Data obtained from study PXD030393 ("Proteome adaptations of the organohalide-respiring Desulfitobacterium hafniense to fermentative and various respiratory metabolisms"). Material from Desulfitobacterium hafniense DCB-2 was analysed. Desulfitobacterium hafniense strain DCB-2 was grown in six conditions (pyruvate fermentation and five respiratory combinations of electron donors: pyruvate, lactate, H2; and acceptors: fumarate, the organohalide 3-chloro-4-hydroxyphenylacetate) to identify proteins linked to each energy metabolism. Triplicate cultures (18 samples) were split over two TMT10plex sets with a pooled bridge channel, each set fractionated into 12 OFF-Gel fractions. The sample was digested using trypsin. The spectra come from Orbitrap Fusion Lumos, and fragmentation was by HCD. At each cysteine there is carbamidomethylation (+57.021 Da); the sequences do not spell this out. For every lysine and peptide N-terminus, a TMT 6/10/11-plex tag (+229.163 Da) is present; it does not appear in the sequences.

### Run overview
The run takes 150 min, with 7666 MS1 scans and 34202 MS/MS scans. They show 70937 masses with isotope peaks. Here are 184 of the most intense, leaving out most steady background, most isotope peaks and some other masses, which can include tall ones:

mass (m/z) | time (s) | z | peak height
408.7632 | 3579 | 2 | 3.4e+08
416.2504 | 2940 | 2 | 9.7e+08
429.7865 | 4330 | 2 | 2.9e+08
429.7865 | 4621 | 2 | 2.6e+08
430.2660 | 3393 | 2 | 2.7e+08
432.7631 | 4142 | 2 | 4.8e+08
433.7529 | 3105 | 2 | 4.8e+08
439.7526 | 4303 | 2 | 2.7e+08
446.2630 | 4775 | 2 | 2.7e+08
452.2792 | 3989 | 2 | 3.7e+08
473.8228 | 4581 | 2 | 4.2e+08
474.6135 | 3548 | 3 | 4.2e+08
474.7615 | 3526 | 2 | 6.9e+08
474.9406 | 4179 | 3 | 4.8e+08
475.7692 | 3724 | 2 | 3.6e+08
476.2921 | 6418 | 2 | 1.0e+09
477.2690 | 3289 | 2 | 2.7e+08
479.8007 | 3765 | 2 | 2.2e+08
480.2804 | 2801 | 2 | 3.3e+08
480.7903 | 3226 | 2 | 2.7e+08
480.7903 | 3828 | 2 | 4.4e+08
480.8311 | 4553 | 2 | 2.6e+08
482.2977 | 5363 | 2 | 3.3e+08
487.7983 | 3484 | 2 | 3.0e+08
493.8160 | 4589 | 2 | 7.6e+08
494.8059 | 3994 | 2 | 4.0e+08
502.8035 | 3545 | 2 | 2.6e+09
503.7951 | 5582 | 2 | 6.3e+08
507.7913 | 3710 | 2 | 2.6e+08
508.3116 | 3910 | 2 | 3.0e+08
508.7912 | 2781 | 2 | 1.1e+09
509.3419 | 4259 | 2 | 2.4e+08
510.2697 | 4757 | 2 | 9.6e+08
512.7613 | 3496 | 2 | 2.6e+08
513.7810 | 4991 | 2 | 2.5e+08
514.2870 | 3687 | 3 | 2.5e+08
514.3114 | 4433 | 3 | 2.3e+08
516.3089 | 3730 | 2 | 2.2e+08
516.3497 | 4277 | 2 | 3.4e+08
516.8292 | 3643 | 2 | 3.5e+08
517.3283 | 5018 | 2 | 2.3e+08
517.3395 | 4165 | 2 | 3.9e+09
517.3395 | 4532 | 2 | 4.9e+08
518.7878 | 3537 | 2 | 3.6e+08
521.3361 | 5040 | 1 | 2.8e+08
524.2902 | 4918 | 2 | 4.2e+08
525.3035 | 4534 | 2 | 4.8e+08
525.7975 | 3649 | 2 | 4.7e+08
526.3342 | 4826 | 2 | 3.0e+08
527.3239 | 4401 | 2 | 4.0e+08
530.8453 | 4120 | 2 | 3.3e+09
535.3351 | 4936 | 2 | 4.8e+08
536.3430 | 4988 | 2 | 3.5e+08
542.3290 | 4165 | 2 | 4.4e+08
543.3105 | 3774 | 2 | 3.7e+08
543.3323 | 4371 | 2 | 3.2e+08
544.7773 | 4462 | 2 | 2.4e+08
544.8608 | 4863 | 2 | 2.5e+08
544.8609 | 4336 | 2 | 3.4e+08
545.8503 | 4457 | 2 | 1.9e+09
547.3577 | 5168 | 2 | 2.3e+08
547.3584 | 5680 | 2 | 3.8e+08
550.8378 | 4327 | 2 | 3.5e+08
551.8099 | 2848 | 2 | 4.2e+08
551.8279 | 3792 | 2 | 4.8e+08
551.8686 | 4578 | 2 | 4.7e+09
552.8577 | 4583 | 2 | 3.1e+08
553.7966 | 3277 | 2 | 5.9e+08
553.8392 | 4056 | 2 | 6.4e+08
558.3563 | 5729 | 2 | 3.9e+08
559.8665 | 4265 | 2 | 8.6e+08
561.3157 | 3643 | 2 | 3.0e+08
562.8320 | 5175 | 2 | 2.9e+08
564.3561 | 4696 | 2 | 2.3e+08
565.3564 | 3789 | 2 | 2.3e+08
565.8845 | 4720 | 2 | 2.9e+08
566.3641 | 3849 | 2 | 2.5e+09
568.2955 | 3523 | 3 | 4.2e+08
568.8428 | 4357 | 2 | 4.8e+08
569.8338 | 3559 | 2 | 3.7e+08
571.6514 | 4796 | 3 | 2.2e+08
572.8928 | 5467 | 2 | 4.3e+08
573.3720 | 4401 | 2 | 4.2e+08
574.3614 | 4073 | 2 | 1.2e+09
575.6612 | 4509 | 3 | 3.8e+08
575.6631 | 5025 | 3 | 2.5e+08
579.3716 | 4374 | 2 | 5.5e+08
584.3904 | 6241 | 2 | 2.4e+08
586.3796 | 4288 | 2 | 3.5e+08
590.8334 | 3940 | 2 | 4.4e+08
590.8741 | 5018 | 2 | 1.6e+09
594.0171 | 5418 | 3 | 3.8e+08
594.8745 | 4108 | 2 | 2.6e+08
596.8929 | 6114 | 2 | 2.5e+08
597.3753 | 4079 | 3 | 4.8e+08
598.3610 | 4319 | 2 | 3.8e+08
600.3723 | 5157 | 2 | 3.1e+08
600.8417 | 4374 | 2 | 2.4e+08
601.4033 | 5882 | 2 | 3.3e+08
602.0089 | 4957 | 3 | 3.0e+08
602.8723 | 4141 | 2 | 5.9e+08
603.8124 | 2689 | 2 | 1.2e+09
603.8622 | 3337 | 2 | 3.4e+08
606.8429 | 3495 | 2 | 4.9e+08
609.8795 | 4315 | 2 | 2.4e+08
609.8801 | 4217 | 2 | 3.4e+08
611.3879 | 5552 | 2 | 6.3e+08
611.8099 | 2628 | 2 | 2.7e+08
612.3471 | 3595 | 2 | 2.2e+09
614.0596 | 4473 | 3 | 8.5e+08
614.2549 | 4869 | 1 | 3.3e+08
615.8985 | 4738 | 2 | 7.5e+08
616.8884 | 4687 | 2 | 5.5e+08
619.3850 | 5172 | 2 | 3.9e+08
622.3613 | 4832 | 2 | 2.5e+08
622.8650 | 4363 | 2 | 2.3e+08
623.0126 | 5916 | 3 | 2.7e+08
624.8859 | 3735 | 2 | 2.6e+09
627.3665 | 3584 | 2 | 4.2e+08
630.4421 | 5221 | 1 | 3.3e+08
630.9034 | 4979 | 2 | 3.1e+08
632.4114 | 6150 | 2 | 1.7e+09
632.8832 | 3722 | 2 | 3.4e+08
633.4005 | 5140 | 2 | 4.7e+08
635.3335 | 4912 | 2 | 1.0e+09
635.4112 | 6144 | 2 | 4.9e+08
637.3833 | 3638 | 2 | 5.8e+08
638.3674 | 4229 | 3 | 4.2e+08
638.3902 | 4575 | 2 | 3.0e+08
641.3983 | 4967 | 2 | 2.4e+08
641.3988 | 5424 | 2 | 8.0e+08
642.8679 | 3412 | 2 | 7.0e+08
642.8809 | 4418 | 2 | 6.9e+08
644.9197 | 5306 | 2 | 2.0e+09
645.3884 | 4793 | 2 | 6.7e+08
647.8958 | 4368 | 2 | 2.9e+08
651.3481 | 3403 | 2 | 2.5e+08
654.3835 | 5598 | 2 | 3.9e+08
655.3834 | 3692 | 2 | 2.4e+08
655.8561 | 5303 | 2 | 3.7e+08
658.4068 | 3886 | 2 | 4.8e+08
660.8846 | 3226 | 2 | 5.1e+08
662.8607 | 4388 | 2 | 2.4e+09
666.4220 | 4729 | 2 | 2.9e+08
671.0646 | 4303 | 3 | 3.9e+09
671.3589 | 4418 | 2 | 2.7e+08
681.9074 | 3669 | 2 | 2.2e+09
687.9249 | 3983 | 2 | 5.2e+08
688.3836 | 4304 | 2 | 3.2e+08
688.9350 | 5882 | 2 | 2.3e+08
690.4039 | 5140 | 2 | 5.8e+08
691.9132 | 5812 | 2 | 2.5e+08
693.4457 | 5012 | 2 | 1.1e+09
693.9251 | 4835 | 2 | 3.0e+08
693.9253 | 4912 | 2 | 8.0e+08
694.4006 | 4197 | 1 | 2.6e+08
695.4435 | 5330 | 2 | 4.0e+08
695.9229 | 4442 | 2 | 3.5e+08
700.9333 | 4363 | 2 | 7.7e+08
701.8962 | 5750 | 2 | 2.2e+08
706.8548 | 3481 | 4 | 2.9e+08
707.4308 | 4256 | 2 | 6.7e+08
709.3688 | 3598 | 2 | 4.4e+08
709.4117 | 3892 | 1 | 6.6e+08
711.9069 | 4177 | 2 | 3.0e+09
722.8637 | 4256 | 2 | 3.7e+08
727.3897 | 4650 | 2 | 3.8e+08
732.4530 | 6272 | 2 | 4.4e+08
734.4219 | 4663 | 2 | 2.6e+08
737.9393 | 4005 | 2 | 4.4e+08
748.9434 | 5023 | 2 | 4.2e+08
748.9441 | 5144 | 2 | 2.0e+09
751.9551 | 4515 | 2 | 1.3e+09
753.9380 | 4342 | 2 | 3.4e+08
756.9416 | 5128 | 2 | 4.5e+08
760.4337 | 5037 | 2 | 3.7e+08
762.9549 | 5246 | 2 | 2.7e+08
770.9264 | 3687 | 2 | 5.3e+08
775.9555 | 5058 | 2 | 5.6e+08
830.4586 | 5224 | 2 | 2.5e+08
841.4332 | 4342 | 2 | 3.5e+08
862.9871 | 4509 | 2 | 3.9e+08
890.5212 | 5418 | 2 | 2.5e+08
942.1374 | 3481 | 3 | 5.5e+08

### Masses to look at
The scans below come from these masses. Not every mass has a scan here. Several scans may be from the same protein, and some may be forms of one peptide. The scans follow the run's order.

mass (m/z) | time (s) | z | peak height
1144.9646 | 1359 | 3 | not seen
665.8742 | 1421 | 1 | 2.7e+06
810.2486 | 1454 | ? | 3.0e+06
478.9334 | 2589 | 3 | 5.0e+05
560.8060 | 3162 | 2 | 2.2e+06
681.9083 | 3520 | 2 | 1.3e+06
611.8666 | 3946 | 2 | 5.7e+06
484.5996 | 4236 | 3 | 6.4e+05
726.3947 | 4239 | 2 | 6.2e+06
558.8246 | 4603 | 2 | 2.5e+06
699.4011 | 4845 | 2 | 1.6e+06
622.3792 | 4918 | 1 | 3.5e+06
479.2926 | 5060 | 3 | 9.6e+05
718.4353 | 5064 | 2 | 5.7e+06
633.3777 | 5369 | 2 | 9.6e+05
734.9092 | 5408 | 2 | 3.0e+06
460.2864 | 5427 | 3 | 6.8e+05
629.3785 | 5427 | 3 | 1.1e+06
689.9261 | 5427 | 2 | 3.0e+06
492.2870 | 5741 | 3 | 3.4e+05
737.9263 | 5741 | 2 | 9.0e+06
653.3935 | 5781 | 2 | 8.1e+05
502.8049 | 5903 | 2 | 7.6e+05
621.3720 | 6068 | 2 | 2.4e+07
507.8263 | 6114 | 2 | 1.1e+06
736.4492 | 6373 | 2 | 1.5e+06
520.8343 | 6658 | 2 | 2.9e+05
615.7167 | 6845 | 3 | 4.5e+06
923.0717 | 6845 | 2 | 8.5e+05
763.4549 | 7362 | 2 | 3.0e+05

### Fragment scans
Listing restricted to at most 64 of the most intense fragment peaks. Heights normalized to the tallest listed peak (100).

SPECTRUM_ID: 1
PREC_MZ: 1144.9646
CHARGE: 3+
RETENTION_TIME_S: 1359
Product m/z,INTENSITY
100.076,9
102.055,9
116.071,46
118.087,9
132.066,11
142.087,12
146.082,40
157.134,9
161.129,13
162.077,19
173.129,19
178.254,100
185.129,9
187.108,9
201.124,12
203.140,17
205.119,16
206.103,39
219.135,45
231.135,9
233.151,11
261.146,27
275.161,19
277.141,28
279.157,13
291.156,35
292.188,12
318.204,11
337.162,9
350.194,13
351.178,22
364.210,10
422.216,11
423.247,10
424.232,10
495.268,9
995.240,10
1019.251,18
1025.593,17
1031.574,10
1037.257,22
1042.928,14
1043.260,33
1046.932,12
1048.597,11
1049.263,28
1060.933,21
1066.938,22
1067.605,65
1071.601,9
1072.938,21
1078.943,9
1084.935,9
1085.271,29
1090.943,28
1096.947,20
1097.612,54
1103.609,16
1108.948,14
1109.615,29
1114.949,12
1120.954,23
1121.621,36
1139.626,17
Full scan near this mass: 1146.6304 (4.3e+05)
Peak annotations: no assignments
Top candidate: no reliable match

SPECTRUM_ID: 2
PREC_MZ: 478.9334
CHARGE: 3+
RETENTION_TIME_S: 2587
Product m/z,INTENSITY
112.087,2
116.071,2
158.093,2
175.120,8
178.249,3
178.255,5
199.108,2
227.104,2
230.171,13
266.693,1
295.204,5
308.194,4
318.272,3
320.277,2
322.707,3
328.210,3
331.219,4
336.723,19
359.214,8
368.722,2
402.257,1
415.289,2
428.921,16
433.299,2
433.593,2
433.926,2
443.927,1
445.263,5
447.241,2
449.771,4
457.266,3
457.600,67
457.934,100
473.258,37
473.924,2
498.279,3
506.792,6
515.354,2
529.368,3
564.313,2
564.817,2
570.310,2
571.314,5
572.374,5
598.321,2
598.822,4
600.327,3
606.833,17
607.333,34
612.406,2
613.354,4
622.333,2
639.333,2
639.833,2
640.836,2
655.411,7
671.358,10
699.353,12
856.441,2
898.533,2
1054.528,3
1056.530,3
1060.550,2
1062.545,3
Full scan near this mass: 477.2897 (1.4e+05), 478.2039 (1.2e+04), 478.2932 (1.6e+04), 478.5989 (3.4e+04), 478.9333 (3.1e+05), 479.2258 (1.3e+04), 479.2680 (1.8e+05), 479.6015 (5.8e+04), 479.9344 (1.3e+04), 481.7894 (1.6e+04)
Peak annotations: 175.120 y_1+ +R, 266.693 y_2++ +K, 295.204 y_3++ +G, 368.722 y_4++ +M[Oxidation], 359.214 b_1+ +E, 473.258 b_2+ +N, 570.310 b_3+ +P, 699.353 b_4+ +E, 158.093 y_1-NH3+, 515.354 y_2-NH3+, 572.374 y_3-NH3+, 336.723 y_4-CH4SO++, 898.533 y_6-CH4SO+, 331.219 a_1+, 445.263 a_2+, 671.358 a_4+, 457.600 prec-CH4SO+++, 112.087 immonium R-NH3, 230.171 tag ion, 457.934 prec-CH4SO+++ isotope
Top candidate: ENPEM[Oxidation]GKR
Estimated confidence: confident, 99%
From: Glutamine--tRNA ligase (glnS, B8G0E0)

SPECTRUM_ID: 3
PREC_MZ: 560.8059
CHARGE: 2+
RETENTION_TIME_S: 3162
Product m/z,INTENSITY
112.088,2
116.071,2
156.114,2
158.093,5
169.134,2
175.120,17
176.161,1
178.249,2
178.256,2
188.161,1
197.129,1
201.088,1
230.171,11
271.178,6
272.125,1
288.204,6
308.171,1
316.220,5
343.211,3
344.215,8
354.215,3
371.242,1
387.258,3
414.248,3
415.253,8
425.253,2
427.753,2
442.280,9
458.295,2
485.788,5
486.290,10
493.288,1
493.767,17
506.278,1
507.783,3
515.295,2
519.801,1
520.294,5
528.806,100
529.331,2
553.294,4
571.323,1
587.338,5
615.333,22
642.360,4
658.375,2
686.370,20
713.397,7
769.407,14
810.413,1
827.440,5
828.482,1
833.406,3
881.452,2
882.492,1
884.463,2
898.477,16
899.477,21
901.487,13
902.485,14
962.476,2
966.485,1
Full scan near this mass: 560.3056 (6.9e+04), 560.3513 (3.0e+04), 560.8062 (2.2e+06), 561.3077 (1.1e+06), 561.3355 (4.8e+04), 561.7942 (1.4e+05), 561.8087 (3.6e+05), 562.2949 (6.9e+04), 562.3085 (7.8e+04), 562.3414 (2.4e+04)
Peak annotations: 175.120 y_1+ +R, 288.204 y_2+ +L, 506.278 y_4+ +AM[Oxidation], 344.215 b_1+ +N, 415.253 b_2+ +A, 486.290 b_3+ +A, 615.333 b_4+ +E, 686.370 b_5+ +A, 833.406 b_6+ +M[Oxidation], 158.093 y_1-NH3+, 271.178 y_2-NH3+, 371.242 y_3-CH4SO+, 442.280 y_4-CH4SO+, 571.323 y_5-CH4SO+, 642.360 y_6-CH4SO+, 713.397 y_7-CH4SO+, 769.407 b_6-CH4SO+, 882.492 b_7-CH4SO+, 316.220 a_1+, 387.258 a_2+, 458.295 a_3+, 587.338 a_4+, 658.375 a_5+, 528.806 prec-CH4SO++, 272.125 AAE internal, 112.088 immonium R-NH3, 230.171 tag ion
Top candidate: NAAEAM[Oxidation]LR
Estimated confidence: confident, 99%
From: B3/4 domain protein (Dhaf_2205, B8FSM8)

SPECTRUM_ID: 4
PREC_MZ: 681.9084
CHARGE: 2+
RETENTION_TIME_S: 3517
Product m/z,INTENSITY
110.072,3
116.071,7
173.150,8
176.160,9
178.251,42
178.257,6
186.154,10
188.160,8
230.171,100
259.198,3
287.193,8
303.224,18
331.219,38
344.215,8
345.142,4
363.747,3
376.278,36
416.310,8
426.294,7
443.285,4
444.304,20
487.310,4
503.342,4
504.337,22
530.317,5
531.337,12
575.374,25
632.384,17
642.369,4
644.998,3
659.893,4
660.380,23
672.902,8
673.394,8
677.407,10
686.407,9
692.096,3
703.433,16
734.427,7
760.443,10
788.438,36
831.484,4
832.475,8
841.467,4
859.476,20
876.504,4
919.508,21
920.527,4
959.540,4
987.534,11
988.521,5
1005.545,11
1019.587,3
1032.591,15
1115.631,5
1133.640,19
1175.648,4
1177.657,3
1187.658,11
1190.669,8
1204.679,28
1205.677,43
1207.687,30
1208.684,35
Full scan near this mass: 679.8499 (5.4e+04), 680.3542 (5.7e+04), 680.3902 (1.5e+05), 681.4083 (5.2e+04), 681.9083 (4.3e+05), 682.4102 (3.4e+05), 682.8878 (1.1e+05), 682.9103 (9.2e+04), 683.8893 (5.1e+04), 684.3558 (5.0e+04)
Peak annotations: 376.278 y_1+ +K, 504.337 y_2+ +Q, 575.374 y_3+ +A, 703.433 y_4+ +Q, 832.475 y_5+ +E, 919.508 y_6+ +S, 1032.591 y_7+ +L, 331.219 b_1+ +T, 444.304 b_2+ +L, 531.337 b_3+ +S, 660.380 b_4+ +E, 788.438 b_5+ +Q, 859.476 b_6+ +A, 987.534 b_7+ +Q, 487.310 y_2-NH3+, 686.407 y_4-NH3+, 426.294 b_2-H2O+, 642.369 b_4-H2O+, 841.467 b_6-H2O+, 303.224 a_1+, 416.310 a_2+, 503.342 a_3+, 632.384 a_4+, 760.443 a_5+, 831.484 a_6+, 959.540 a_7+, 672.902 prec-H2O++, 673.394 prec-NH3++, 345.142 SEQ internal, 230.171 tag ion
Top candidate: TLSEQAQK
Estimated confidence: confident, 99%
From: Xylose isomerase domain protein TIM barrel (Dhaf_4027, B8FT21)

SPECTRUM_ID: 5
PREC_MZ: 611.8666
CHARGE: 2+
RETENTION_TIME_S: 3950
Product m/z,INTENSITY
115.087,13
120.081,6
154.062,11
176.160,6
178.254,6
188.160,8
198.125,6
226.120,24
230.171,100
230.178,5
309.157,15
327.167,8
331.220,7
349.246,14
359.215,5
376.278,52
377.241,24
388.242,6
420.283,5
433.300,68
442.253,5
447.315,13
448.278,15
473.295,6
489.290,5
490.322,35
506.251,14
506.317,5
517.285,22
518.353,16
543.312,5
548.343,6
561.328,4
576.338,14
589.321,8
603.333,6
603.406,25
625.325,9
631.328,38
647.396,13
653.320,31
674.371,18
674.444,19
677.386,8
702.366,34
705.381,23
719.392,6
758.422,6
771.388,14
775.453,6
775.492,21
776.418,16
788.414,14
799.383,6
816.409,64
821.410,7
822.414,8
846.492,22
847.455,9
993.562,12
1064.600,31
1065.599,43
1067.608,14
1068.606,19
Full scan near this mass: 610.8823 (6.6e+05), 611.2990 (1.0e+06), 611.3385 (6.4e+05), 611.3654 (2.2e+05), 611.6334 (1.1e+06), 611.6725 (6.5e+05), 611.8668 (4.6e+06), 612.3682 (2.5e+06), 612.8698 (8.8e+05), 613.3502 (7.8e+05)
Peak annotations: 376.278 y_1+ +K, 447.315 y_2+ +A, 518.353 y_3+ +A, 647.396 y_4+ +E, 775.453 y_5+ +Q, 846.492 y_6+ +A, 377.241 b_1+ +F, 448.278 b_2+ +A, 576.338 b_3+ +Q, 705.381 b_4+ +E, 776.418 b_5+ +A, 847.455 b_6+ +A, 758.422 y_5-NH3+, 349.246 a_1+, 420.283 a_2+, 548.343 a_3+, 677.386 a_4+, 120.081 immonium F, 230.171 tag ion
Top candidate: FAQEAAK
Estimated confidence: confident, 99%
From: 4-hydroxy-tetrahydrodipicolinate reductase (dapB, B8FQZ3)

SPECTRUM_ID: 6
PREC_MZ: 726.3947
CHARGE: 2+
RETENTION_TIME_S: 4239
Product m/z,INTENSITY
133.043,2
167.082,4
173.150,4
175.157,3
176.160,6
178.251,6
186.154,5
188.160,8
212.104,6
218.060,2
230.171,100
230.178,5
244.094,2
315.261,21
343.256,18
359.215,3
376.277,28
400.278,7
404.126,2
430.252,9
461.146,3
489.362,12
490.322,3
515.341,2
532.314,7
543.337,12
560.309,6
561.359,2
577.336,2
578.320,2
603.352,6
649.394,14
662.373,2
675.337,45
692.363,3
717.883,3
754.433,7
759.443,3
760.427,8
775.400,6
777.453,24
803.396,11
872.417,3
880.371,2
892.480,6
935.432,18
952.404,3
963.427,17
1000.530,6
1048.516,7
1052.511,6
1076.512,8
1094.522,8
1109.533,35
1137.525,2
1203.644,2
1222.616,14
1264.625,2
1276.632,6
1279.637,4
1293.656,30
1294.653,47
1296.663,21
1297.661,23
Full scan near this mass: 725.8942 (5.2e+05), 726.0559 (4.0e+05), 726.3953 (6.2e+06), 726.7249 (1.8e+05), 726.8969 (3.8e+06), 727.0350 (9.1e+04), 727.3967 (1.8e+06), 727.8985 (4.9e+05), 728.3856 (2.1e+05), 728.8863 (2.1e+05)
Peak annotations: 376.277 y_1+ +K, 489.362 y_2+ +L, 649.394 y_3+ +C, 777.453 y_4+ +Q, 892.480 y_5+ +D, 1052.511 y_6+ +C, 1109.533 y_7+ +G, 343.256 b_1+ +I, 400.278 b_2+ +G, 560.309 b_3+ +C, 675.337 b_4+ +D, 803.396 b_5+ +Q, 963.427 b_6+ +C, 1076.512 b_7+ +L, 759.443 y_4-H2O+, 760.427 y_4-NH3+, 315.261 a_1+, 532.314 a_3+, 775.400 a_5+, 935.432 a_6+, 1048.516 a_7+, 717.883 prec-NH3++, 404.126 CDQ internal, 461.146 GCDQ internal, 133.043 immonium C(cam), 230.171 tag ion
Top candidate: IGCDQCLK
Estimated confidence: confident, 99%
From: Probable nitronate monooxygenase (Dhaf_3815, B8FRS1)

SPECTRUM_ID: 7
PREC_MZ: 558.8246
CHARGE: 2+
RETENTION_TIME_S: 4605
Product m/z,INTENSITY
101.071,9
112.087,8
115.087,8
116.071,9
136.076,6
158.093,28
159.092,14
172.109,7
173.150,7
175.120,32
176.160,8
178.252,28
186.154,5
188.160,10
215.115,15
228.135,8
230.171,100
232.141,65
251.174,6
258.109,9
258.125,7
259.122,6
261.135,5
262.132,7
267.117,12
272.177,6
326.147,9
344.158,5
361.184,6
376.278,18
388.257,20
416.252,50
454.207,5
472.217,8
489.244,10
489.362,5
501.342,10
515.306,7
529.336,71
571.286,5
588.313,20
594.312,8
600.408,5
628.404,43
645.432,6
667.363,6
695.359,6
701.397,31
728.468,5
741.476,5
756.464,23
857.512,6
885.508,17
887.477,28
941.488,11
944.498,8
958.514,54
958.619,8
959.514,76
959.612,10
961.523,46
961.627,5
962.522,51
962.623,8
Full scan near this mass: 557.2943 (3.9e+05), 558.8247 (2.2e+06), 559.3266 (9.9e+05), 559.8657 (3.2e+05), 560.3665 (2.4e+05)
Peak annotations: 175.120 y_1+ +R, 232.141 y_2+ +G, 361.184 y_3+ +E, 489.244 y_4+ +Q, 588.313 y_5+ +V, 701.397 y_6+ +I, 416.252 b_1+ +W, 529.336 b_2+ +I, 628.404 b_3+ +V, 756.464 b_4+ +Q, 885.508 b_5+ +E, 158.093 y_1-NH3+, 215.115 y_2-NH3+, 344.158 y_3-NH3+, 472.217 y_4-NH3+, 571.286 y_5-NH3+, 388.257 a_1+, 501.342 a_2+, 600.408 a_3+, 728.468 a_4+, 857.512 a_5+, 228.135 VQ internal, 258.109 QE internal, 101.071 immonium Q, 112.087 immonium R-NH3, 159.092 immonium W, 230.171 tag ion
Top candidate: WIVQEGR
Estimated confidence: confident, 99%
From: YdjI (Dhaf_3078, B8G040)

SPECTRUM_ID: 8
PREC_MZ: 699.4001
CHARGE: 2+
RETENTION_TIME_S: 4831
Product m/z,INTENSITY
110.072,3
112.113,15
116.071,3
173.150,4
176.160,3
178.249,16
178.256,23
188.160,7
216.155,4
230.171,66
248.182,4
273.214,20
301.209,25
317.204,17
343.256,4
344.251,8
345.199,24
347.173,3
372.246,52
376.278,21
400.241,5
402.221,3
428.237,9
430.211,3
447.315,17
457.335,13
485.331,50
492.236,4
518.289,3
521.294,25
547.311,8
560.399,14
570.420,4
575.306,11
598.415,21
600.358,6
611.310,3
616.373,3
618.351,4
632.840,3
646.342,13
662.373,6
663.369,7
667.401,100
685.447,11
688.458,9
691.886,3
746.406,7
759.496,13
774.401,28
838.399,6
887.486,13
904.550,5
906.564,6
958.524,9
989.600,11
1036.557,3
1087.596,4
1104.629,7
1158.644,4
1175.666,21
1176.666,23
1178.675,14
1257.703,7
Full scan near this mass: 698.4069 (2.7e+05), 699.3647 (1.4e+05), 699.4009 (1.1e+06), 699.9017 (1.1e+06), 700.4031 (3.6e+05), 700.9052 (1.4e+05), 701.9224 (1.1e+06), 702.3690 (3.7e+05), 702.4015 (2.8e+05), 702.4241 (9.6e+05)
Peak annotations: 376.278 y_1+ +K, 447.315 y_2+ +A, 560.399 y_3+ +L, 688.458 y_4+ +Q, 759.496 y_5+ +A, 906.564 y_6+ +F, 345.199 b_1+ +D, 492.236 b_2+ +M[Oxidation], 838.399 b_5+ +FAQ, 989.600 y_7-CH4SO+, 428.237 b_2-CH4SO+, 575.306 b_3-CH4SO+, 646.342 b_4-CH4SO+, 774.401 b_5-CH4SO+, 887.486 b_6-CH4SO+, 958.524 b_7-CH4SO+, 317.204 a_1+, 611.310 a_3+, 667.401 prec-CH4SO++, 230.171 tag ion
Top candidate: DM[Oxidation]FAQLAK
Estimated confidence: confident, 99%
From: Transcriptional regulator, AbrB family (Dhaf_1655, B8FPH6)

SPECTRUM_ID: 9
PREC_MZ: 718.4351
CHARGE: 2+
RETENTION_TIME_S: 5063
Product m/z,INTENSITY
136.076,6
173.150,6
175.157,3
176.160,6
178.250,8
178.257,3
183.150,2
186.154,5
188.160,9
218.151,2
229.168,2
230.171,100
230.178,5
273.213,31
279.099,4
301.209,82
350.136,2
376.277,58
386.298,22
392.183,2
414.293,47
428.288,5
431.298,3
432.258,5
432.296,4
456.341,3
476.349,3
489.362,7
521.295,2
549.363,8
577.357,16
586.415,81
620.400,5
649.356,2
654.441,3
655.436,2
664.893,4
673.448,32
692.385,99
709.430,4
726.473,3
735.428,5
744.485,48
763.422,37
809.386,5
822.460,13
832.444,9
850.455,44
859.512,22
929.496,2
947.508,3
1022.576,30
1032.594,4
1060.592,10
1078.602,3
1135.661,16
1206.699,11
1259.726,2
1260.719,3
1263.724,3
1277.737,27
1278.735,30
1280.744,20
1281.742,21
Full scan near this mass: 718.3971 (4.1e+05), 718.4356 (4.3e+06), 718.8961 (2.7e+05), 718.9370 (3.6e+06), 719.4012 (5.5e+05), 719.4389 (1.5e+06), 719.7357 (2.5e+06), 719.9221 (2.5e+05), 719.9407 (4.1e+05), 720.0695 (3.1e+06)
Peak annotations: 376.277 y_1+ +K, 489.362 y_2+ +L, 586.415 y_3+ +P, 673.448 y_4+ +S, 744.485 y_5+ +A, 859.512 y_6+ +D, 1022.576 y_7+ +Y, 1135.661 y_8+ +I, 301.209 b_1+ +A, 414.293 b_2+ +I, 577.357 b_3+ +Y, 692.385 b_4+ +D, 763.422 b_5+ +A, 850.455 b_6+ +S, 947.508 b_7+ +P, 1060.592 b_8+ +L, 655.436 y_4-H2O+, 726.473 y_5-H2O+, 832.444 b_6-H2O+, 929.496 b_7-H2O+, 273.213 a_1+, 386.298 a_2+, 549.363 a_3+, 735.428 a_5+, 822.460 a_6+, 1032.594 a_8+, 709.430 prec-H2O++, 279.099 YD internal, 350.136 YDA internal, 392.183 IYD internal, 136.076 immonium Y, 230.171 tag ion
Top candidate: AIYDASPLK
Estimated confidence: confident, 99%
From: Peptidase U62 modulator of DNA gyrase (Dhaf_4088, B8FT81)

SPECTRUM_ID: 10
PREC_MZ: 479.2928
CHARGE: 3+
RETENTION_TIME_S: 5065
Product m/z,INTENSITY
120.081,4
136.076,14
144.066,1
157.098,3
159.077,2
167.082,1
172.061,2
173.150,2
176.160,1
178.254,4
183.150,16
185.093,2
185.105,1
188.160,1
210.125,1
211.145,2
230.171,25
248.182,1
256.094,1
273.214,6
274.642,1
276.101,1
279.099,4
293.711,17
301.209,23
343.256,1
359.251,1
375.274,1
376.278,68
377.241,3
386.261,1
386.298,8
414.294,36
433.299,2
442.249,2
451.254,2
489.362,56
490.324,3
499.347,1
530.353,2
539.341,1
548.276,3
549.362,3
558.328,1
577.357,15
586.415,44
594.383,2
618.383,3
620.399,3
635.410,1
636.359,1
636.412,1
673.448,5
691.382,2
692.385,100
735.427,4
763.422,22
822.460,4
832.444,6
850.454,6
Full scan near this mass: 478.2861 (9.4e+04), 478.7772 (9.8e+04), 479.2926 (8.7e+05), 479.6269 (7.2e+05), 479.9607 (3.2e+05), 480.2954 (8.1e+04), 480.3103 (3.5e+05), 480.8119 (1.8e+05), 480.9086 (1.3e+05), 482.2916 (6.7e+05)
The same neutral mass as scan 9, at another charge and at about the same time. Recurring here: that scan's b_3+, b_4+, b_5+, b_6+, y_1+, y_2+, y_3+ and y_4+.
Peak annotations: 376.278 y_1+ +K, 489.362 y_2+ +L, 586.415 y_3+ +P, 293.711 y_3++, 673.448 y_4+ +S, 301.209 b_1+ +A, 414.294 b_2+ +I, 577.357 b_3+ +Y, 692.385 b_4+ +D, 763.422 b_5+ +A, 850.454 b_6+ +S, 359.251 y_1-NH3+, 832.444 b_6-H2O+, 273.214 a_1+, 386.298 a_2+, 549.362 a_3+, 735.427 a_5+, 822.460 a_6+, 157.098 SP-CO internal, 159.077 AS internal, 167.082 SP-H2O internal, 183.150 PL-CO internal, 185.093 SP internal, 211.145 PL internal, 279.099 YD internal, 136.076 immonium Y, 230.171 tag ion
Top candidate: AIYDASPLK
Estimated confidence: confident, 99%
From: Peptidase U62 modulator of DNA gyrase (Dhaf_4088, B8FT81)

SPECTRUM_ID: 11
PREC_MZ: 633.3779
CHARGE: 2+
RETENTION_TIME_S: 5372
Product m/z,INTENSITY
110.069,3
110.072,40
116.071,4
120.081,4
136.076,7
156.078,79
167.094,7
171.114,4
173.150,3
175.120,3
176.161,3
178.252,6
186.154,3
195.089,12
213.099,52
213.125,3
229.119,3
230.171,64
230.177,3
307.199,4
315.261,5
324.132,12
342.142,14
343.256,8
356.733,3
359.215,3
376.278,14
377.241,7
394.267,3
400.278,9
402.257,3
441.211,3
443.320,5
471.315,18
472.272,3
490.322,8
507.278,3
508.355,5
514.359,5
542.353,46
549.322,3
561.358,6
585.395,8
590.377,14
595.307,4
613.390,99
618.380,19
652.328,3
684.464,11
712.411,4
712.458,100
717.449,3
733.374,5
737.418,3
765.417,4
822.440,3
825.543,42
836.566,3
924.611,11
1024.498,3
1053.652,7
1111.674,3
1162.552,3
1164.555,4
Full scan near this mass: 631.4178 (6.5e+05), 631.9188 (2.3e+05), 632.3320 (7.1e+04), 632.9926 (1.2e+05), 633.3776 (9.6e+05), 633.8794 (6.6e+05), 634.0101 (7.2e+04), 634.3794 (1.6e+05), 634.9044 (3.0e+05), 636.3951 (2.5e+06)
Peak annotations: 156.078 y_1+ +H, 213.099 y_2+ +G, 342.142 y_3+ +E, 441.211 y_4+ +V, 343.256 b_1+ +L, 400.278 b_2+ +G, 471.315 b_3+ +A, 542.353 b_4+ +A, 613.390 b_5+ +A, 712.458 b_6+ +V, 825.543 b_7+ +I, 924.611 b_8+ +V, 1053.652 b_9+ +E, 195.089 y_2-H2O+, 324.132 y_3-H2O+, 315.261 a_1+, 443.320 a_3+, 514.359 a_4+, 585.395 a_5+, 684.464 a_6+, 171.114 AV internal, 229.119 VE internal, 110.072 immonium H, 230.171 tag ion
Top candidate: LGAAAVIVEGH
Estimated confidence: confident, 99%
From: Probable nitronate monooxygenase (Dhaf_3815, B8FRS1)

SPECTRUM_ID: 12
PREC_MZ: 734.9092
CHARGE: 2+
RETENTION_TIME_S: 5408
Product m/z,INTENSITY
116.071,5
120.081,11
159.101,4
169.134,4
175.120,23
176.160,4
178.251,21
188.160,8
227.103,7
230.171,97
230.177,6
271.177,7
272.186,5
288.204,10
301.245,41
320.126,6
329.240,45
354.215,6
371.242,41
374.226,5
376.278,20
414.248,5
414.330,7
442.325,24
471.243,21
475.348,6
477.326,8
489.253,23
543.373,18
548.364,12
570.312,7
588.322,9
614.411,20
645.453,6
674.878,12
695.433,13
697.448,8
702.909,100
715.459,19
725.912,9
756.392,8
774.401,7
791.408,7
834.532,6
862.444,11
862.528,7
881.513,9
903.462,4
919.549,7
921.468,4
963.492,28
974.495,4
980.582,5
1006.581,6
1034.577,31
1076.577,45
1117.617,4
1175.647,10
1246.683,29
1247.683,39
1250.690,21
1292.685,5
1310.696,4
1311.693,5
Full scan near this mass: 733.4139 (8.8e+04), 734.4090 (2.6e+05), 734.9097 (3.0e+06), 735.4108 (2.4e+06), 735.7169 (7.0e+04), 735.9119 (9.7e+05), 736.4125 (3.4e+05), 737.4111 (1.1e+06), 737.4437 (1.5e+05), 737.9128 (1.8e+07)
Peak annotations: 175.120 y_1+ +R, 288.204 y_2+ +I, 329.240 b_1+ +V, 442.325 b_2+ +I, 543.373 b_3+ +T, 614.411 b_4+ +A, 715.459 b_5+ +T, 862.528 b_6+ +F, 919.549 b_7+ +G, 1034.577 b_8+ +D, 271.177 y_2-NH3+, 371.242 y_3-CH4SO+, 791.408 y_7-CH4SO+, 862.444 y_8-CH4SO+, 963.492 y_9-CH4SO+, 1076.577 y_10-CH4SO+, 697.448 b_5-H2O+, 1117.617 b_9-CH4SO+, 301.245 a_1+, 414.330 a_2+, 834.532 a_6+, 1006.581 a_8+, 702.909 prec-CH4SO++, 320.126 FGD internal, 120.081 immonium F, 230.171 tag ion
Top candidate: VITATFGDM[Oxidation]IR
Estimated confidence: confident, 99%
From: Hydrogenase expression/formation protein HypD (Dhaf_3634, B8FQW4)

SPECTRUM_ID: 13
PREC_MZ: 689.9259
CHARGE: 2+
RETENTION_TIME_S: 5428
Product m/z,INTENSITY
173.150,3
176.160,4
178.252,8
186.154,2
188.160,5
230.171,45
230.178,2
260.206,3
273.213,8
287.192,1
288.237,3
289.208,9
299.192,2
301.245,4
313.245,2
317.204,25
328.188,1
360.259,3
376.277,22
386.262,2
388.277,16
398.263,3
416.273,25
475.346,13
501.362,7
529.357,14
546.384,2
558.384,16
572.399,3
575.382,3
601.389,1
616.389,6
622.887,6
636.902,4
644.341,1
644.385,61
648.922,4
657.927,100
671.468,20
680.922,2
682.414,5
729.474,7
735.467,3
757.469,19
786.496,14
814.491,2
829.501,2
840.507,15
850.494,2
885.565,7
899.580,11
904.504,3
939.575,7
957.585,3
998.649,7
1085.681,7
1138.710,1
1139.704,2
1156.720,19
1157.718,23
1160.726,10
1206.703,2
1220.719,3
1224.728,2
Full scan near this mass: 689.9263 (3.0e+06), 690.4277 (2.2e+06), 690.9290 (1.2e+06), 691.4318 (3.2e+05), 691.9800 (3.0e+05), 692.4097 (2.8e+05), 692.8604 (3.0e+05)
Peak annotations: 376.277 y_1+ +K, 475.346 y_2+ +V, 735.467 y_4+ +LM[Oxidation], 850.494 y_5+ +D, 317.204 b_1+ +S, 416.273 b_2+ +V, 529.357 b_3+ +I, 644.385 b_4+ +D, 757.469 b_5+ +L, 904.504 b_6+ +M[Oxidation], 558.384 y_3-CH4SO+, 671.468 y_4-CH4SO+, 786.496 y_5-CH4SO+, 899.580 y_6-CH4SO+, 998.649 y_7-CH4SO+, 398.263 b_2-H2O+, 840.507 b_6-CH4SO+, 939.575 b_7-CH4SO+, 289.208 a_1+, 388.277 a_2+, 501.362 a_3+, 616.389 a_4+, 729.474 a_5+, 657.927 prec-CH4SO++, 680.922 prec-H2O++, 328.188 VID internal, 230.171 tag ion
Top candidate: SVIDLM[Oxidation]VK
Estimated confidence: confident, 99%
From: [Ribosomal protein bS18]-alanine N-acetyltransferase (Dhaf_1392, B8G2D0)

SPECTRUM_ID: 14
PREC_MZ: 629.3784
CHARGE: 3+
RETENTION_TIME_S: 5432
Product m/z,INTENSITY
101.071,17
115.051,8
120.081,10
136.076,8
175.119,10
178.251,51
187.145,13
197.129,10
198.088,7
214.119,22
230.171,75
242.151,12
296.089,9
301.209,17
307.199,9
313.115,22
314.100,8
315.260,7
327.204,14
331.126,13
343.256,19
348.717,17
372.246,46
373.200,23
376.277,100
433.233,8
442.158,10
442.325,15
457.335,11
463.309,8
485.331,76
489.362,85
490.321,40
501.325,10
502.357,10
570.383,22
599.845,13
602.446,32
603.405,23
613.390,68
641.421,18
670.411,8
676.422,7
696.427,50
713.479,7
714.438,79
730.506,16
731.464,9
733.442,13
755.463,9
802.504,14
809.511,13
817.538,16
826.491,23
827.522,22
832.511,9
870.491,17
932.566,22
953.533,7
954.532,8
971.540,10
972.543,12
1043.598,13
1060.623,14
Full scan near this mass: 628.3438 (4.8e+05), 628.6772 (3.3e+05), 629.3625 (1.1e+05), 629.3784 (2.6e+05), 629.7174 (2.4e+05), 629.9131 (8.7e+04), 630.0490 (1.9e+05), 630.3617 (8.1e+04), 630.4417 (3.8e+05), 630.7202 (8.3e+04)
Peak annotations: 376.277 y_1+ +K, 490.321 y_2+ +N, 603.405 y_3+ +L, 731.464 y_4+ +Q, 802.504 y_5+ +A, 343.256 b_1+ +I, 442.325 b_2+ +V, 570.383 b_3+ +Q, 641.421 b_4+ +A, 755.463 b_5+ +N, 870.491 b_6+ +D, 971.540 b_7+ +T, 714.438 y_4-NH3+, 953.533 b_7-H2O+, 315.260 a_1+, 313.115 NDT-H2O internal, 331.126 NDT internal, 101.071 immonium Q, 230.171 tag ion, 954.532 b_7-H2O+ isotope, 972.543 b_7+ isotope
Top candidate: IVQANDTLAQLNK
Estimated confidence: confident, 99%
From: Stage 0 sporulation protein A homolog (Dhaf_3979, B8FSX6)

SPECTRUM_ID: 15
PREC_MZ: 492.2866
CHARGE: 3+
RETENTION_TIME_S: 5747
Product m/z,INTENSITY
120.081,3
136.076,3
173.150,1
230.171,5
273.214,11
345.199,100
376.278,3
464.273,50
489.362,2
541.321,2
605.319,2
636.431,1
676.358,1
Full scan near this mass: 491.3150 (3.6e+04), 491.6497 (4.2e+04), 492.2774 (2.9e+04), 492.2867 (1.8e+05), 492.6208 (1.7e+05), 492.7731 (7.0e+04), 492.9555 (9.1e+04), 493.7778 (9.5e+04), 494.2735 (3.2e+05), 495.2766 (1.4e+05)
Peak annotations: 376.278 y_1+ +K, 489.362 y_2+ +I, 636.431 y_3+ +F, 605.319 b_3+ +LM[Oxidation]D, 676.358 b_4+ +A, 541.321 b_3-CH4SO+, 120.081 immonium F, 136.076 immonium Y, 230.171 tag ion
Top candidate: LM[Oxidation]DAYFIK
Estimated confidence: fairly confident, 90%
From: Glutamine--tRNA ligase (glnS, B8G0E0)

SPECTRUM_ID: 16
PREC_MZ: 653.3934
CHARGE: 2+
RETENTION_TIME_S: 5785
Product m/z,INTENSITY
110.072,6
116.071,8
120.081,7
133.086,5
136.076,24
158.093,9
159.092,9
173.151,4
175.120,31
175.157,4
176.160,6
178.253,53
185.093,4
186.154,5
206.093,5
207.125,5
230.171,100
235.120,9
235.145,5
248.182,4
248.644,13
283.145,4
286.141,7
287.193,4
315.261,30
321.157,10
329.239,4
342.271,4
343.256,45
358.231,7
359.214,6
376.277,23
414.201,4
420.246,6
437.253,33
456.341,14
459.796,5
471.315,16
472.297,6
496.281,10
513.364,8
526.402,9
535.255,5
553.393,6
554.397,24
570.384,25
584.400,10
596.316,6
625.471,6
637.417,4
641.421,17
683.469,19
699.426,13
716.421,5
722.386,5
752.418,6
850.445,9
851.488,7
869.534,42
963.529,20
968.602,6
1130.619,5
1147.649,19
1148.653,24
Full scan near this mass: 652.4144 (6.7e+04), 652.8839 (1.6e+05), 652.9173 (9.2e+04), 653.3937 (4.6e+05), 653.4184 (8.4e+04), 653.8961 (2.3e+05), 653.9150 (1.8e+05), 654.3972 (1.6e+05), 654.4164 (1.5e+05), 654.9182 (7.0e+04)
Peak annotations: 175.120 y_1+ +R, 437.253 y_3+ +VY, 722.386 y_6+ +GLD, 850.445 y_8+ +GA, 963.529 y_9+ +L, 343.256 b_1+ +I, 456.341 b_2+ +L, 513.364 b_3+ +G, 584.400 b_4+ +A, 641.421 b_5+ +G, 869.534 b_7+ +LD, 968.602 b_8+ +V, 158.093 y_1-NH3+, 321.157 y_2-NH3+, 535.255 y_4-NH3+, 315.261 a_1+, 286.141 GLD internal, 136.076 immonium Y, 230.171 tag ion
Top candidate: ILGAGLDVYR
Estimated confidence: confident, 99%
From: D-isomer specific 2-hydroxyacid dehydrogenase NAD-binding (Dhaf_1980, B8FRA5)

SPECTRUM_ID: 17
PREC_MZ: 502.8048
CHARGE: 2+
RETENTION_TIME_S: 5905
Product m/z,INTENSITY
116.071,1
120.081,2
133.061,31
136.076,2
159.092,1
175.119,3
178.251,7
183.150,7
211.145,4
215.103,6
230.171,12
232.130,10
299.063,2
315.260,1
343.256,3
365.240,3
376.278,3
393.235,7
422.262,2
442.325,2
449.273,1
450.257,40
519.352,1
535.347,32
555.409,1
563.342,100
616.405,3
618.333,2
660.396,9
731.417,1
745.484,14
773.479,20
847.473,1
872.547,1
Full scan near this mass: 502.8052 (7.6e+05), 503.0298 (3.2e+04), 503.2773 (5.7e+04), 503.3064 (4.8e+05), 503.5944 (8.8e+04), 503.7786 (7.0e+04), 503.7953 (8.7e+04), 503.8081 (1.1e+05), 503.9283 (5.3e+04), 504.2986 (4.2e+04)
Peak annotations: 133.061 y_1+ +N, 232.130 y_2+ +V, 393.235 b_1+ +Y, 450.257 b_2+ +G, 563.342 b_3+ +I, 660.396 b_4+ +P, 773.479 b_5+ +I, 872.547 b_6+ +V, 215.103 y_2-NH3+, 365.240 a_1+, 422.262 a_2+, 535.347 a_3+, 745.484 a_5+, 183.150 IP-CO internal, 211.145 IP internal, 136.076 immonium Y, 230.171 tag ion
Top candidate: YGIPIVN
Estimated confidence: confident, 99%
From: UPF0210 protein Dhaf_1127 (Dhaf_1127, B8FZW3)

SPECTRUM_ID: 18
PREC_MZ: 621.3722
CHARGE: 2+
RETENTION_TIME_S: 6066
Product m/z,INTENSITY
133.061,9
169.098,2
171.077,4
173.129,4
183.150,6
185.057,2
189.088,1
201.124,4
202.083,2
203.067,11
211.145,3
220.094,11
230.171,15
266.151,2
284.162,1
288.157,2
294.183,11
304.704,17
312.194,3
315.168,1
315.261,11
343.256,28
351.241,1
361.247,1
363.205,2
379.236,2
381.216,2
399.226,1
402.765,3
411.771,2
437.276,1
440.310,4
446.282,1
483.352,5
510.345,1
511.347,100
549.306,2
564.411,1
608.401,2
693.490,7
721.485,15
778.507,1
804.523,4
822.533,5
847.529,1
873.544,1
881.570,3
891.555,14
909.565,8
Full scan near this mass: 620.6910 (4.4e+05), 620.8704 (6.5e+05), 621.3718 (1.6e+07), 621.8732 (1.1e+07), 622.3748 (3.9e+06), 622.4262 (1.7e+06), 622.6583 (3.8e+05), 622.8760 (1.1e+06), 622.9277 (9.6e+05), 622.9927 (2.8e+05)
Peak annotations: 133.061 y_1+ +N, 220.094 y_2+ +S, 343.256 b_1+ +I, 440.310 b_2+ +P, 511.347 b_3+ +A, 608.401 b_4+ +P, 721.485 b_5+ +I, 822.533 b_6+ +T, 909.565 b_7+ +S, 202.083 y_2-H2O+, 203.067 y_2-NH3+, 315.168 y_3-H2O+, 804.523 b_6-H2O+, 891.555 b_7-H2O+, 315.261 a_1+, 483.352 a_3+, 693.490 a_5+, 881.570 a_7+, 169.098 PA internal, 171.077 TS-H2O internal, 173.129 SL-CO internal, 183.150 PI-CO internal, 189.088 TS internal, 201.124 SL internal, 211.145 PI internal, 266.151 PAP internal, 288.157 SLS internal, 294.183 PIT-H2O internal, 312.194 PIT internal, 379.236 PAPI internal, 399.226 PITS internal, 230.171 tag ion
Top candidate: IPAPITSLSN
Estimated confidence: confident, 99%
From: UPF0210 protein Dhaf_1127 (Dhaf_1127, B8FZW3)

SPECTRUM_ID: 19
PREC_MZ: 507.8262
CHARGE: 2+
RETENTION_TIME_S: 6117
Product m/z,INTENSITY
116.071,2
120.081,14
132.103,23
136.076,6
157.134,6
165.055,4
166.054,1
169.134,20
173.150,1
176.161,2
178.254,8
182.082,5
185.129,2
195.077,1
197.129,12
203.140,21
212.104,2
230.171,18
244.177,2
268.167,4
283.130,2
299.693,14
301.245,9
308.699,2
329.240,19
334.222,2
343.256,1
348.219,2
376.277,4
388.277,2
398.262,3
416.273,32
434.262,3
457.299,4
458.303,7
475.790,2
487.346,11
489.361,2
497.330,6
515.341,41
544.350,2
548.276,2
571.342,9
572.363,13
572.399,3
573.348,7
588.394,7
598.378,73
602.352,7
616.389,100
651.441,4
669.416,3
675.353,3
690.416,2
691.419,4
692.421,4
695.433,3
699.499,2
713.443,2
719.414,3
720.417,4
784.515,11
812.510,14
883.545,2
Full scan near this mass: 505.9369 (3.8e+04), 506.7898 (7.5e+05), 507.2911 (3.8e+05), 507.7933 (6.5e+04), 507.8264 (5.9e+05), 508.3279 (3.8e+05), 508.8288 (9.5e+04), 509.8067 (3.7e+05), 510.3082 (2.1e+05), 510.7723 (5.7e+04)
Peak annotations: 132.103 y_1+ +L, 203.140 y_2+ +A, 329.240 b_1+ +V, 416.273 b_2+ +S, 515.341 b_3+ +V, 616.389 b_4+ +T, 713.443 b_5+ +P, 812.510 b_6+ +V, 883.545 b_7+ +A, 185.129 y_2-H2O+, 398.262 b_2-H2O+, 497.330 b_3-H2O+, 598.378 b_4-H2O+, 695.433 b_5-H2O+, 301.245 a_1+, 388.277 a_2+, 487.346 a_3+, 588.394 a_4+, 784.515 a_6+, 169.134 PV-CO internal, 197.129 PV internal, 268.167 PVA internal, 230.171 tag ion
Top candidate: VSVTPVAL
Estimated confidence: confident, 99%
From: UPF0210 protein Dhaf_1127 (Dhaf_1127, B8FZW3)

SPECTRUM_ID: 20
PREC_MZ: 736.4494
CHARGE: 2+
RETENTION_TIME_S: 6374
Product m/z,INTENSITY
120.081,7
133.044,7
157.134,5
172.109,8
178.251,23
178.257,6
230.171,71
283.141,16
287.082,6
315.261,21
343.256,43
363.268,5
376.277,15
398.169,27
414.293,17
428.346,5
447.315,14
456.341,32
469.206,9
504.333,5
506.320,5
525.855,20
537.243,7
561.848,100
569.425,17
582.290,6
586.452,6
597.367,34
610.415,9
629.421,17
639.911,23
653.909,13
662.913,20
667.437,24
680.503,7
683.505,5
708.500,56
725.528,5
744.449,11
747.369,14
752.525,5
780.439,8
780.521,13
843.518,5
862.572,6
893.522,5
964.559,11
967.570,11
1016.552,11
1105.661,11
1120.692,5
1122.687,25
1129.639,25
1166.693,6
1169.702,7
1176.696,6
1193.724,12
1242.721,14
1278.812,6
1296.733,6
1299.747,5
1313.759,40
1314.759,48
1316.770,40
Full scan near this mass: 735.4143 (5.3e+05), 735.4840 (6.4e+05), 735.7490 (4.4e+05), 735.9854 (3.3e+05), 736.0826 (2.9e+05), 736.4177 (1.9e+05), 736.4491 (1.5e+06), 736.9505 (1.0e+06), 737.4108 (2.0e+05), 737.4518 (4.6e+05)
Peak annotations: 747.369 y_7+, 1016.552 y_9+ +IR, 1129.639 y_10+ +I, 343.256 b_1+ +L, 456.341 b_2+ +I, 569.425 b_3+ +I, 725.528 b_4+ +R, 504.333 b_7++ +PGQ, 1122.687 b_8+ +D, 561.848 b_8++, 1193.724 b_9+ +A, 597.367 b_9++, 653.909 b_10++ +I, 708.500 b_4-NH3+, 862.572 b_6-NH3+, 1105.661 b_8-NH3+, 1176.696 b_9-NH3+, 315.261 a_1+, 428.346 a_2+, 283.141 PGQ internal, 398.169 PGQD internal, 469.206 PGQDA internal, 582.290 PGQDAI internal, 120.081 immonium F, 230.171 tag ion
Top candidate: LIIRPGQDAIF
Estimated confidence: confident, 99%
From: YdjI (Dhaf_3078, B8G040)

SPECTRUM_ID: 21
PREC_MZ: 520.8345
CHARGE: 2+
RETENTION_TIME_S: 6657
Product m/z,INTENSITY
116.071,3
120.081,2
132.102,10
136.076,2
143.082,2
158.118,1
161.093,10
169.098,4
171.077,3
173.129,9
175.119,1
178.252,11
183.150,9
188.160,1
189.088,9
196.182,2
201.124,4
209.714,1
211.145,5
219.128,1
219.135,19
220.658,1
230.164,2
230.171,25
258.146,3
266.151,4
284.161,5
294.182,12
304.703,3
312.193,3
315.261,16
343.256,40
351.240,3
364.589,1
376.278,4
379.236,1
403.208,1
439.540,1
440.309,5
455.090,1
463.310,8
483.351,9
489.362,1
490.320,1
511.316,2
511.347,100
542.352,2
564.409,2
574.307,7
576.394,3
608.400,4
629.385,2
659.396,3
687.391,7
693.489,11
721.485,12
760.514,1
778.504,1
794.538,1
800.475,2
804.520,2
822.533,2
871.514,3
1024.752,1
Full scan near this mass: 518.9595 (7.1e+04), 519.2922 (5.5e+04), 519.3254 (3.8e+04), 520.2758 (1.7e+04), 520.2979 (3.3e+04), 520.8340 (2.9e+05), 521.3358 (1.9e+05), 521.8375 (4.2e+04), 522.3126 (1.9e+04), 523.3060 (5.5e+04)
Against scan 18, this peptide measures about 201.08 Da lighter. Shared peaks include scan 18's b_1+, b_2+, b_3+, b_4+, b_5+ and b_6+.
Peak annotations: 132.102 y_1+ +L, 219.135 y_2+ +S, 343.256 b_1+ +I, 440.309 b_2+ +P, 511.347 b_3+ +A, 608.400 b_4+ +P, 721.485 b_5+ +I, 822.533 b_6+ +T, 201.124 y_2-H2O+, 804.520 b_6-H2O+, 315.261 a_1+, 483.351 a_3+, 693.489 a_5+, 794.538 a_6+, 161.093 TS-CO internal, 169.098 PA internal, 171.077 TS-H2O internal, 183.150 PI-CO internal, 189.088 TS internal, 211.145 PI internal, 266.151 PAP internal, 294.182 PIT-H2O internal, 312.193 PIT internal, 379.236 PAPI internal, 230.171 tag ion
Top candidate: IPAPITSL
Estimated confidence: confident, 99%
From: UPF0210 protein Dhaf_1127 (Dhaf_1127, B8FZW3)

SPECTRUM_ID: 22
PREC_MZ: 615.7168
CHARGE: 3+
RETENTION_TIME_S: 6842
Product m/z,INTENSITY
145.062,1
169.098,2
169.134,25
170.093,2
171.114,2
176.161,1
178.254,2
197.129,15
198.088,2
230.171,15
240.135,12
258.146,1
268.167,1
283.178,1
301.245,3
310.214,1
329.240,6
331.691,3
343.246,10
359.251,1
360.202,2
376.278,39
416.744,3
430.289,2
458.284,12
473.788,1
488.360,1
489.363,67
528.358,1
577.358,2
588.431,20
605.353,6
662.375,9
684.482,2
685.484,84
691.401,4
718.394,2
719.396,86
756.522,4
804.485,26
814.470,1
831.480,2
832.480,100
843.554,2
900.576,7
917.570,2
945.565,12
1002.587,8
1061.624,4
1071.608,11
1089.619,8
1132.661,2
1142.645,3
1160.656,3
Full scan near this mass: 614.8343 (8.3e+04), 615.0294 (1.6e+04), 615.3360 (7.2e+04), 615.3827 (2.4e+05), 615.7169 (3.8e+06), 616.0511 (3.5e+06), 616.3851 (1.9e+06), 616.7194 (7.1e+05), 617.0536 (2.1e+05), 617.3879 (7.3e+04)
Peak annotations: 376.278 y_1+ +K, 489.363 y_2+ +I, 588.431 y_3+ +V, 685.484 y_4+ +P, 343.246 y_4++, 756.522 y_5+ +A, 843.554 y_6+ +S, 900.576 y_7+ +G, 329.240 b_1+ +V, 458.284 b_2+ +E, 605.353 b_3+ +F, 662.375 b_4+ +G, 719.396 b_5+ +G, 832.480 b_6+ +L, 945.565 b_7+ +L, 1002.587 b_8+ +G, 1089.619 b_9+ +S, 1160.656 b_10+ +A, 359.251 y_1-NH3+, 814.470 b_6-H2O+, 1071.608 b_9-H2O+, 1142.645 b_10-H2O+, 301.245 a_1+, 430.289 a_2+, 577.358 a_3+, 691.401 a_5+, 804.485 a_6+, 917.570 a_7+, 1061.624 a_9+, 1132.661 a_10+, 145.062 GS internal, 169.098 AP internal, 169.134 PV-CO internal, 171.114 GL internal, 197.129 PV internal, 240.135 LGS-H2O internal, 258.146 LGS internal, 268.167 APV internal, 310.214 PVI internal, 230.171 tag ion
Top candidate: VEFGGLLGSAPVIK
Estimated confidence: confident, 99%
From: UPF0210 protein Dhaf_1127 (Dhaf_1127, B8FZW3)

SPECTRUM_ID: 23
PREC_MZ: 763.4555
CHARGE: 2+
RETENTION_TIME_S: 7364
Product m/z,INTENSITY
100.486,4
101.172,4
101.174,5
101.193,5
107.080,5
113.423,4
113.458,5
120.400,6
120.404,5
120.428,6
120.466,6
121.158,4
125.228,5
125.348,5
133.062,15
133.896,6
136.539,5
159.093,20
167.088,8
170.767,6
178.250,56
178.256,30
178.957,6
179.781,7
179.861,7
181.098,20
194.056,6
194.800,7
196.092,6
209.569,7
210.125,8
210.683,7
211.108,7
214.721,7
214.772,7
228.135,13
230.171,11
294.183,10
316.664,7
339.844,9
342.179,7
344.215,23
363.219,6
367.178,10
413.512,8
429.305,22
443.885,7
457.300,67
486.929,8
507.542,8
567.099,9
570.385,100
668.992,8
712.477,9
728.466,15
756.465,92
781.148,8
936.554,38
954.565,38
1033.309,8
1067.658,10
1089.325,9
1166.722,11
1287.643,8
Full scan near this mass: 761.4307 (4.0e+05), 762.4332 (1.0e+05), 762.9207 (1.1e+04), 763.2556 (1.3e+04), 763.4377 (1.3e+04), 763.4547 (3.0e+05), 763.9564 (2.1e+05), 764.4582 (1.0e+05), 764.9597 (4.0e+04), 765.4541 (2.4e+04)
Peak annotations: 133.062 y_1+ +N, 344.215 b_1+ +N, 457.300 b_2+ +I, 570.385 b_3+ +I, 756.465 b_4+ +W, 954.565 b_6+ +PT, 1067.658 b_7+ +L, 1166.722 b_8+ +V, 342.179 y_3-H2O+, 936.554 b_6-H2O+, 429.305 a_2+, 728.466 a_4+, 228.135 VQ internal, 159.093 immonium W, 230.171 tag ion
Top candidate: NIIWPTLVQVN
Estimated confidence: confident, 99%
From: Pyridoxal phosphate homeostasis protein (Dhaf_4047, B8FT41)

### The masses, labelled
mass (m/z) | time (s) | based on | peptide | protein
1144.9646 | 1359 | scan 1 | unknown | -
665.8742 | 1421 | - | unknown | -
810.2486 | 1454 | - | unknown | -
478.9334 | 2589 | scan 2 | ENPEM[Oxidation]GKR | glnS
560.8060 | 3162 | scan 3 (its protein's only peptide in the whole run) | NAAEAM[Oxidation]LR | B3/4 domain protein (B8FSM8) (rests on one peptide)
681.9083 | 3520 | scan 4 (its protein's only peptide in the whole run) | TLSEQAQK | Xylose isomerase domain protein TIM barrel (B8FT21) (rests on one peptide)
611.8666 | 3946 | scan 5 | FAQEAAK | dapB
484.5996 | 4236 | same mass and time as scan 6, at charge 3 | IGCDQCLK | Probable nitronate monooxygenase (B8FRS1)
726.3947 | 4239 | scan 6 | IGCDQCLK | Probable nitronate monooxygenase (B8FRS1)
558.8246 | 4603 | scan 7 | WIVQEGR | YdjI (B8G040)
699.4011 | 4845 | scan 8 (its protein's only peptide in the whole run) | DM[Oxidation]FAQLAK | Transcriptional regulator, AbrB family (B8FPH6) (rests on one peptide)
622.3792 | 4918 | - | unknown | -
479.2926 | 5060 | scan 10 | AIYDASPLK | Peptidase U62 modulator of DNA gyrase (B8FT81)
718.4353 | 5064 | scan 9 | AIYDASPLK | Peptidase U62 modulator of DNA gyrase (B8FT81)
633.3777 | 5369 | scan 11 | LGAAAVIVEGH | Probable nitronate monooxygenase (B8FRS1)
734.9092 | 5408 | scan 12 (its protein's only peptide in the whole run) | VITATFGDM[Oxidation]IR | Hydrogenase expression/formation protein HypD (B8FQW4) (rests on one peptide)
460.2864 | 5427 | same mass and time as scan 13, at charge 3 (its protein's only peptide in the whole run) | SVIDLM[Oxidation]VK | [Ribosomal protein bS18]-alanine N-acetyltransferase (B8G2D0) (rests on one peptide)
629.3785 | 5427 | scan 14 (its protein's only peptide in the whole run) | IVQANDTLAQLNK | Stage 0 sporulation protein A homolog (B8FSX6) (rests on one peptide)
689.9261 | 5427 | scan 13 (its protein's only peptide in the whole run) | SVIDLM[Oxidation]VK | [Ribosomal protein bS18]-alanine N-acetyltransferase (B8G2D0) (rests on one peptide)
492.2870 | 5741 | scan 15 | LM[Oxidation]DAYFIK | glnS
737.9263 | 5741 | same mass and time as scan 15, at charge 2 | LM[Oxidation]DAYFIK | glnS
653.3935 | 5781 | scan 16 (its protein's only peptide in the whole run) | ILGAGLDVYR | D-isomer specific 2-hydroxyacid dehydrogenase NAD-binding (B8FRA5) (rests on one peptide)
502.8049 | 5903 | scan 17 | YGIPIVN | UPF0210 protein Dhaf_1127 (B8FZW3)
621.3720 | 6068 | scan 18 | IPAPITSLSN | UPF0210 protein Dhaf_1127 (B8FZW3)
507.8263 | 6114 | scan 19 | VSVTPVAL | UPF0210 protein Dhaf_1127 (B8FZW3)
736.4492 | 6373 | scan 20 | LIIRPGQDAIF | YdjI (B8G040)
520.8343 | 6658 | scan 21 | IPAPITSL | UPF0210 protein Dhaf_1127 (B8FZW3)
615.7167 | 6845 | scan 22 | VEFGGLLGSAPVIK | UPF0210 protein Dhaf_1127 (B8FZW3)
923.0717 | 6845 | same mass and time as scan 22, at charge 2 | VEFGGLLGSAPVIK | UPF0210 protein Dhaf_1127 (B8FZW3)
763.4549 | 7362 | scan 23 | NIIWPTLVQVN | Pyridoxal phosphate homeostasis protein (B8FT41)

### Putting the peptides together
- Scans 2 and 15: 2 peptides of Glutamine--tRNA ligase (glnS, B8G0E0). These scans cover residues 370-377 and 411-418 of its 540 residues.
- Scans 6 and 11: 2 peptides of Probable nitronate monooxygenase (Dhaf_3815, B8FRS1). These scans cover residues 132-142 and 253-260 of its 314 residues.
- Scans 7 and 20: 2 peptides of YdjI (Dhaf_3078, B8G040). These scans cover residues 37-47 and 169-175 of its 330 residues.
- Scans 17, 18, 19, 21 and 22: 5 peptides of UPF0210 protein Dhaf_1127 (Dhaf_1127, B8FZW3). These scans cover residues 70-76, 79-86, 417-430 and 446-455 of its 455 residues.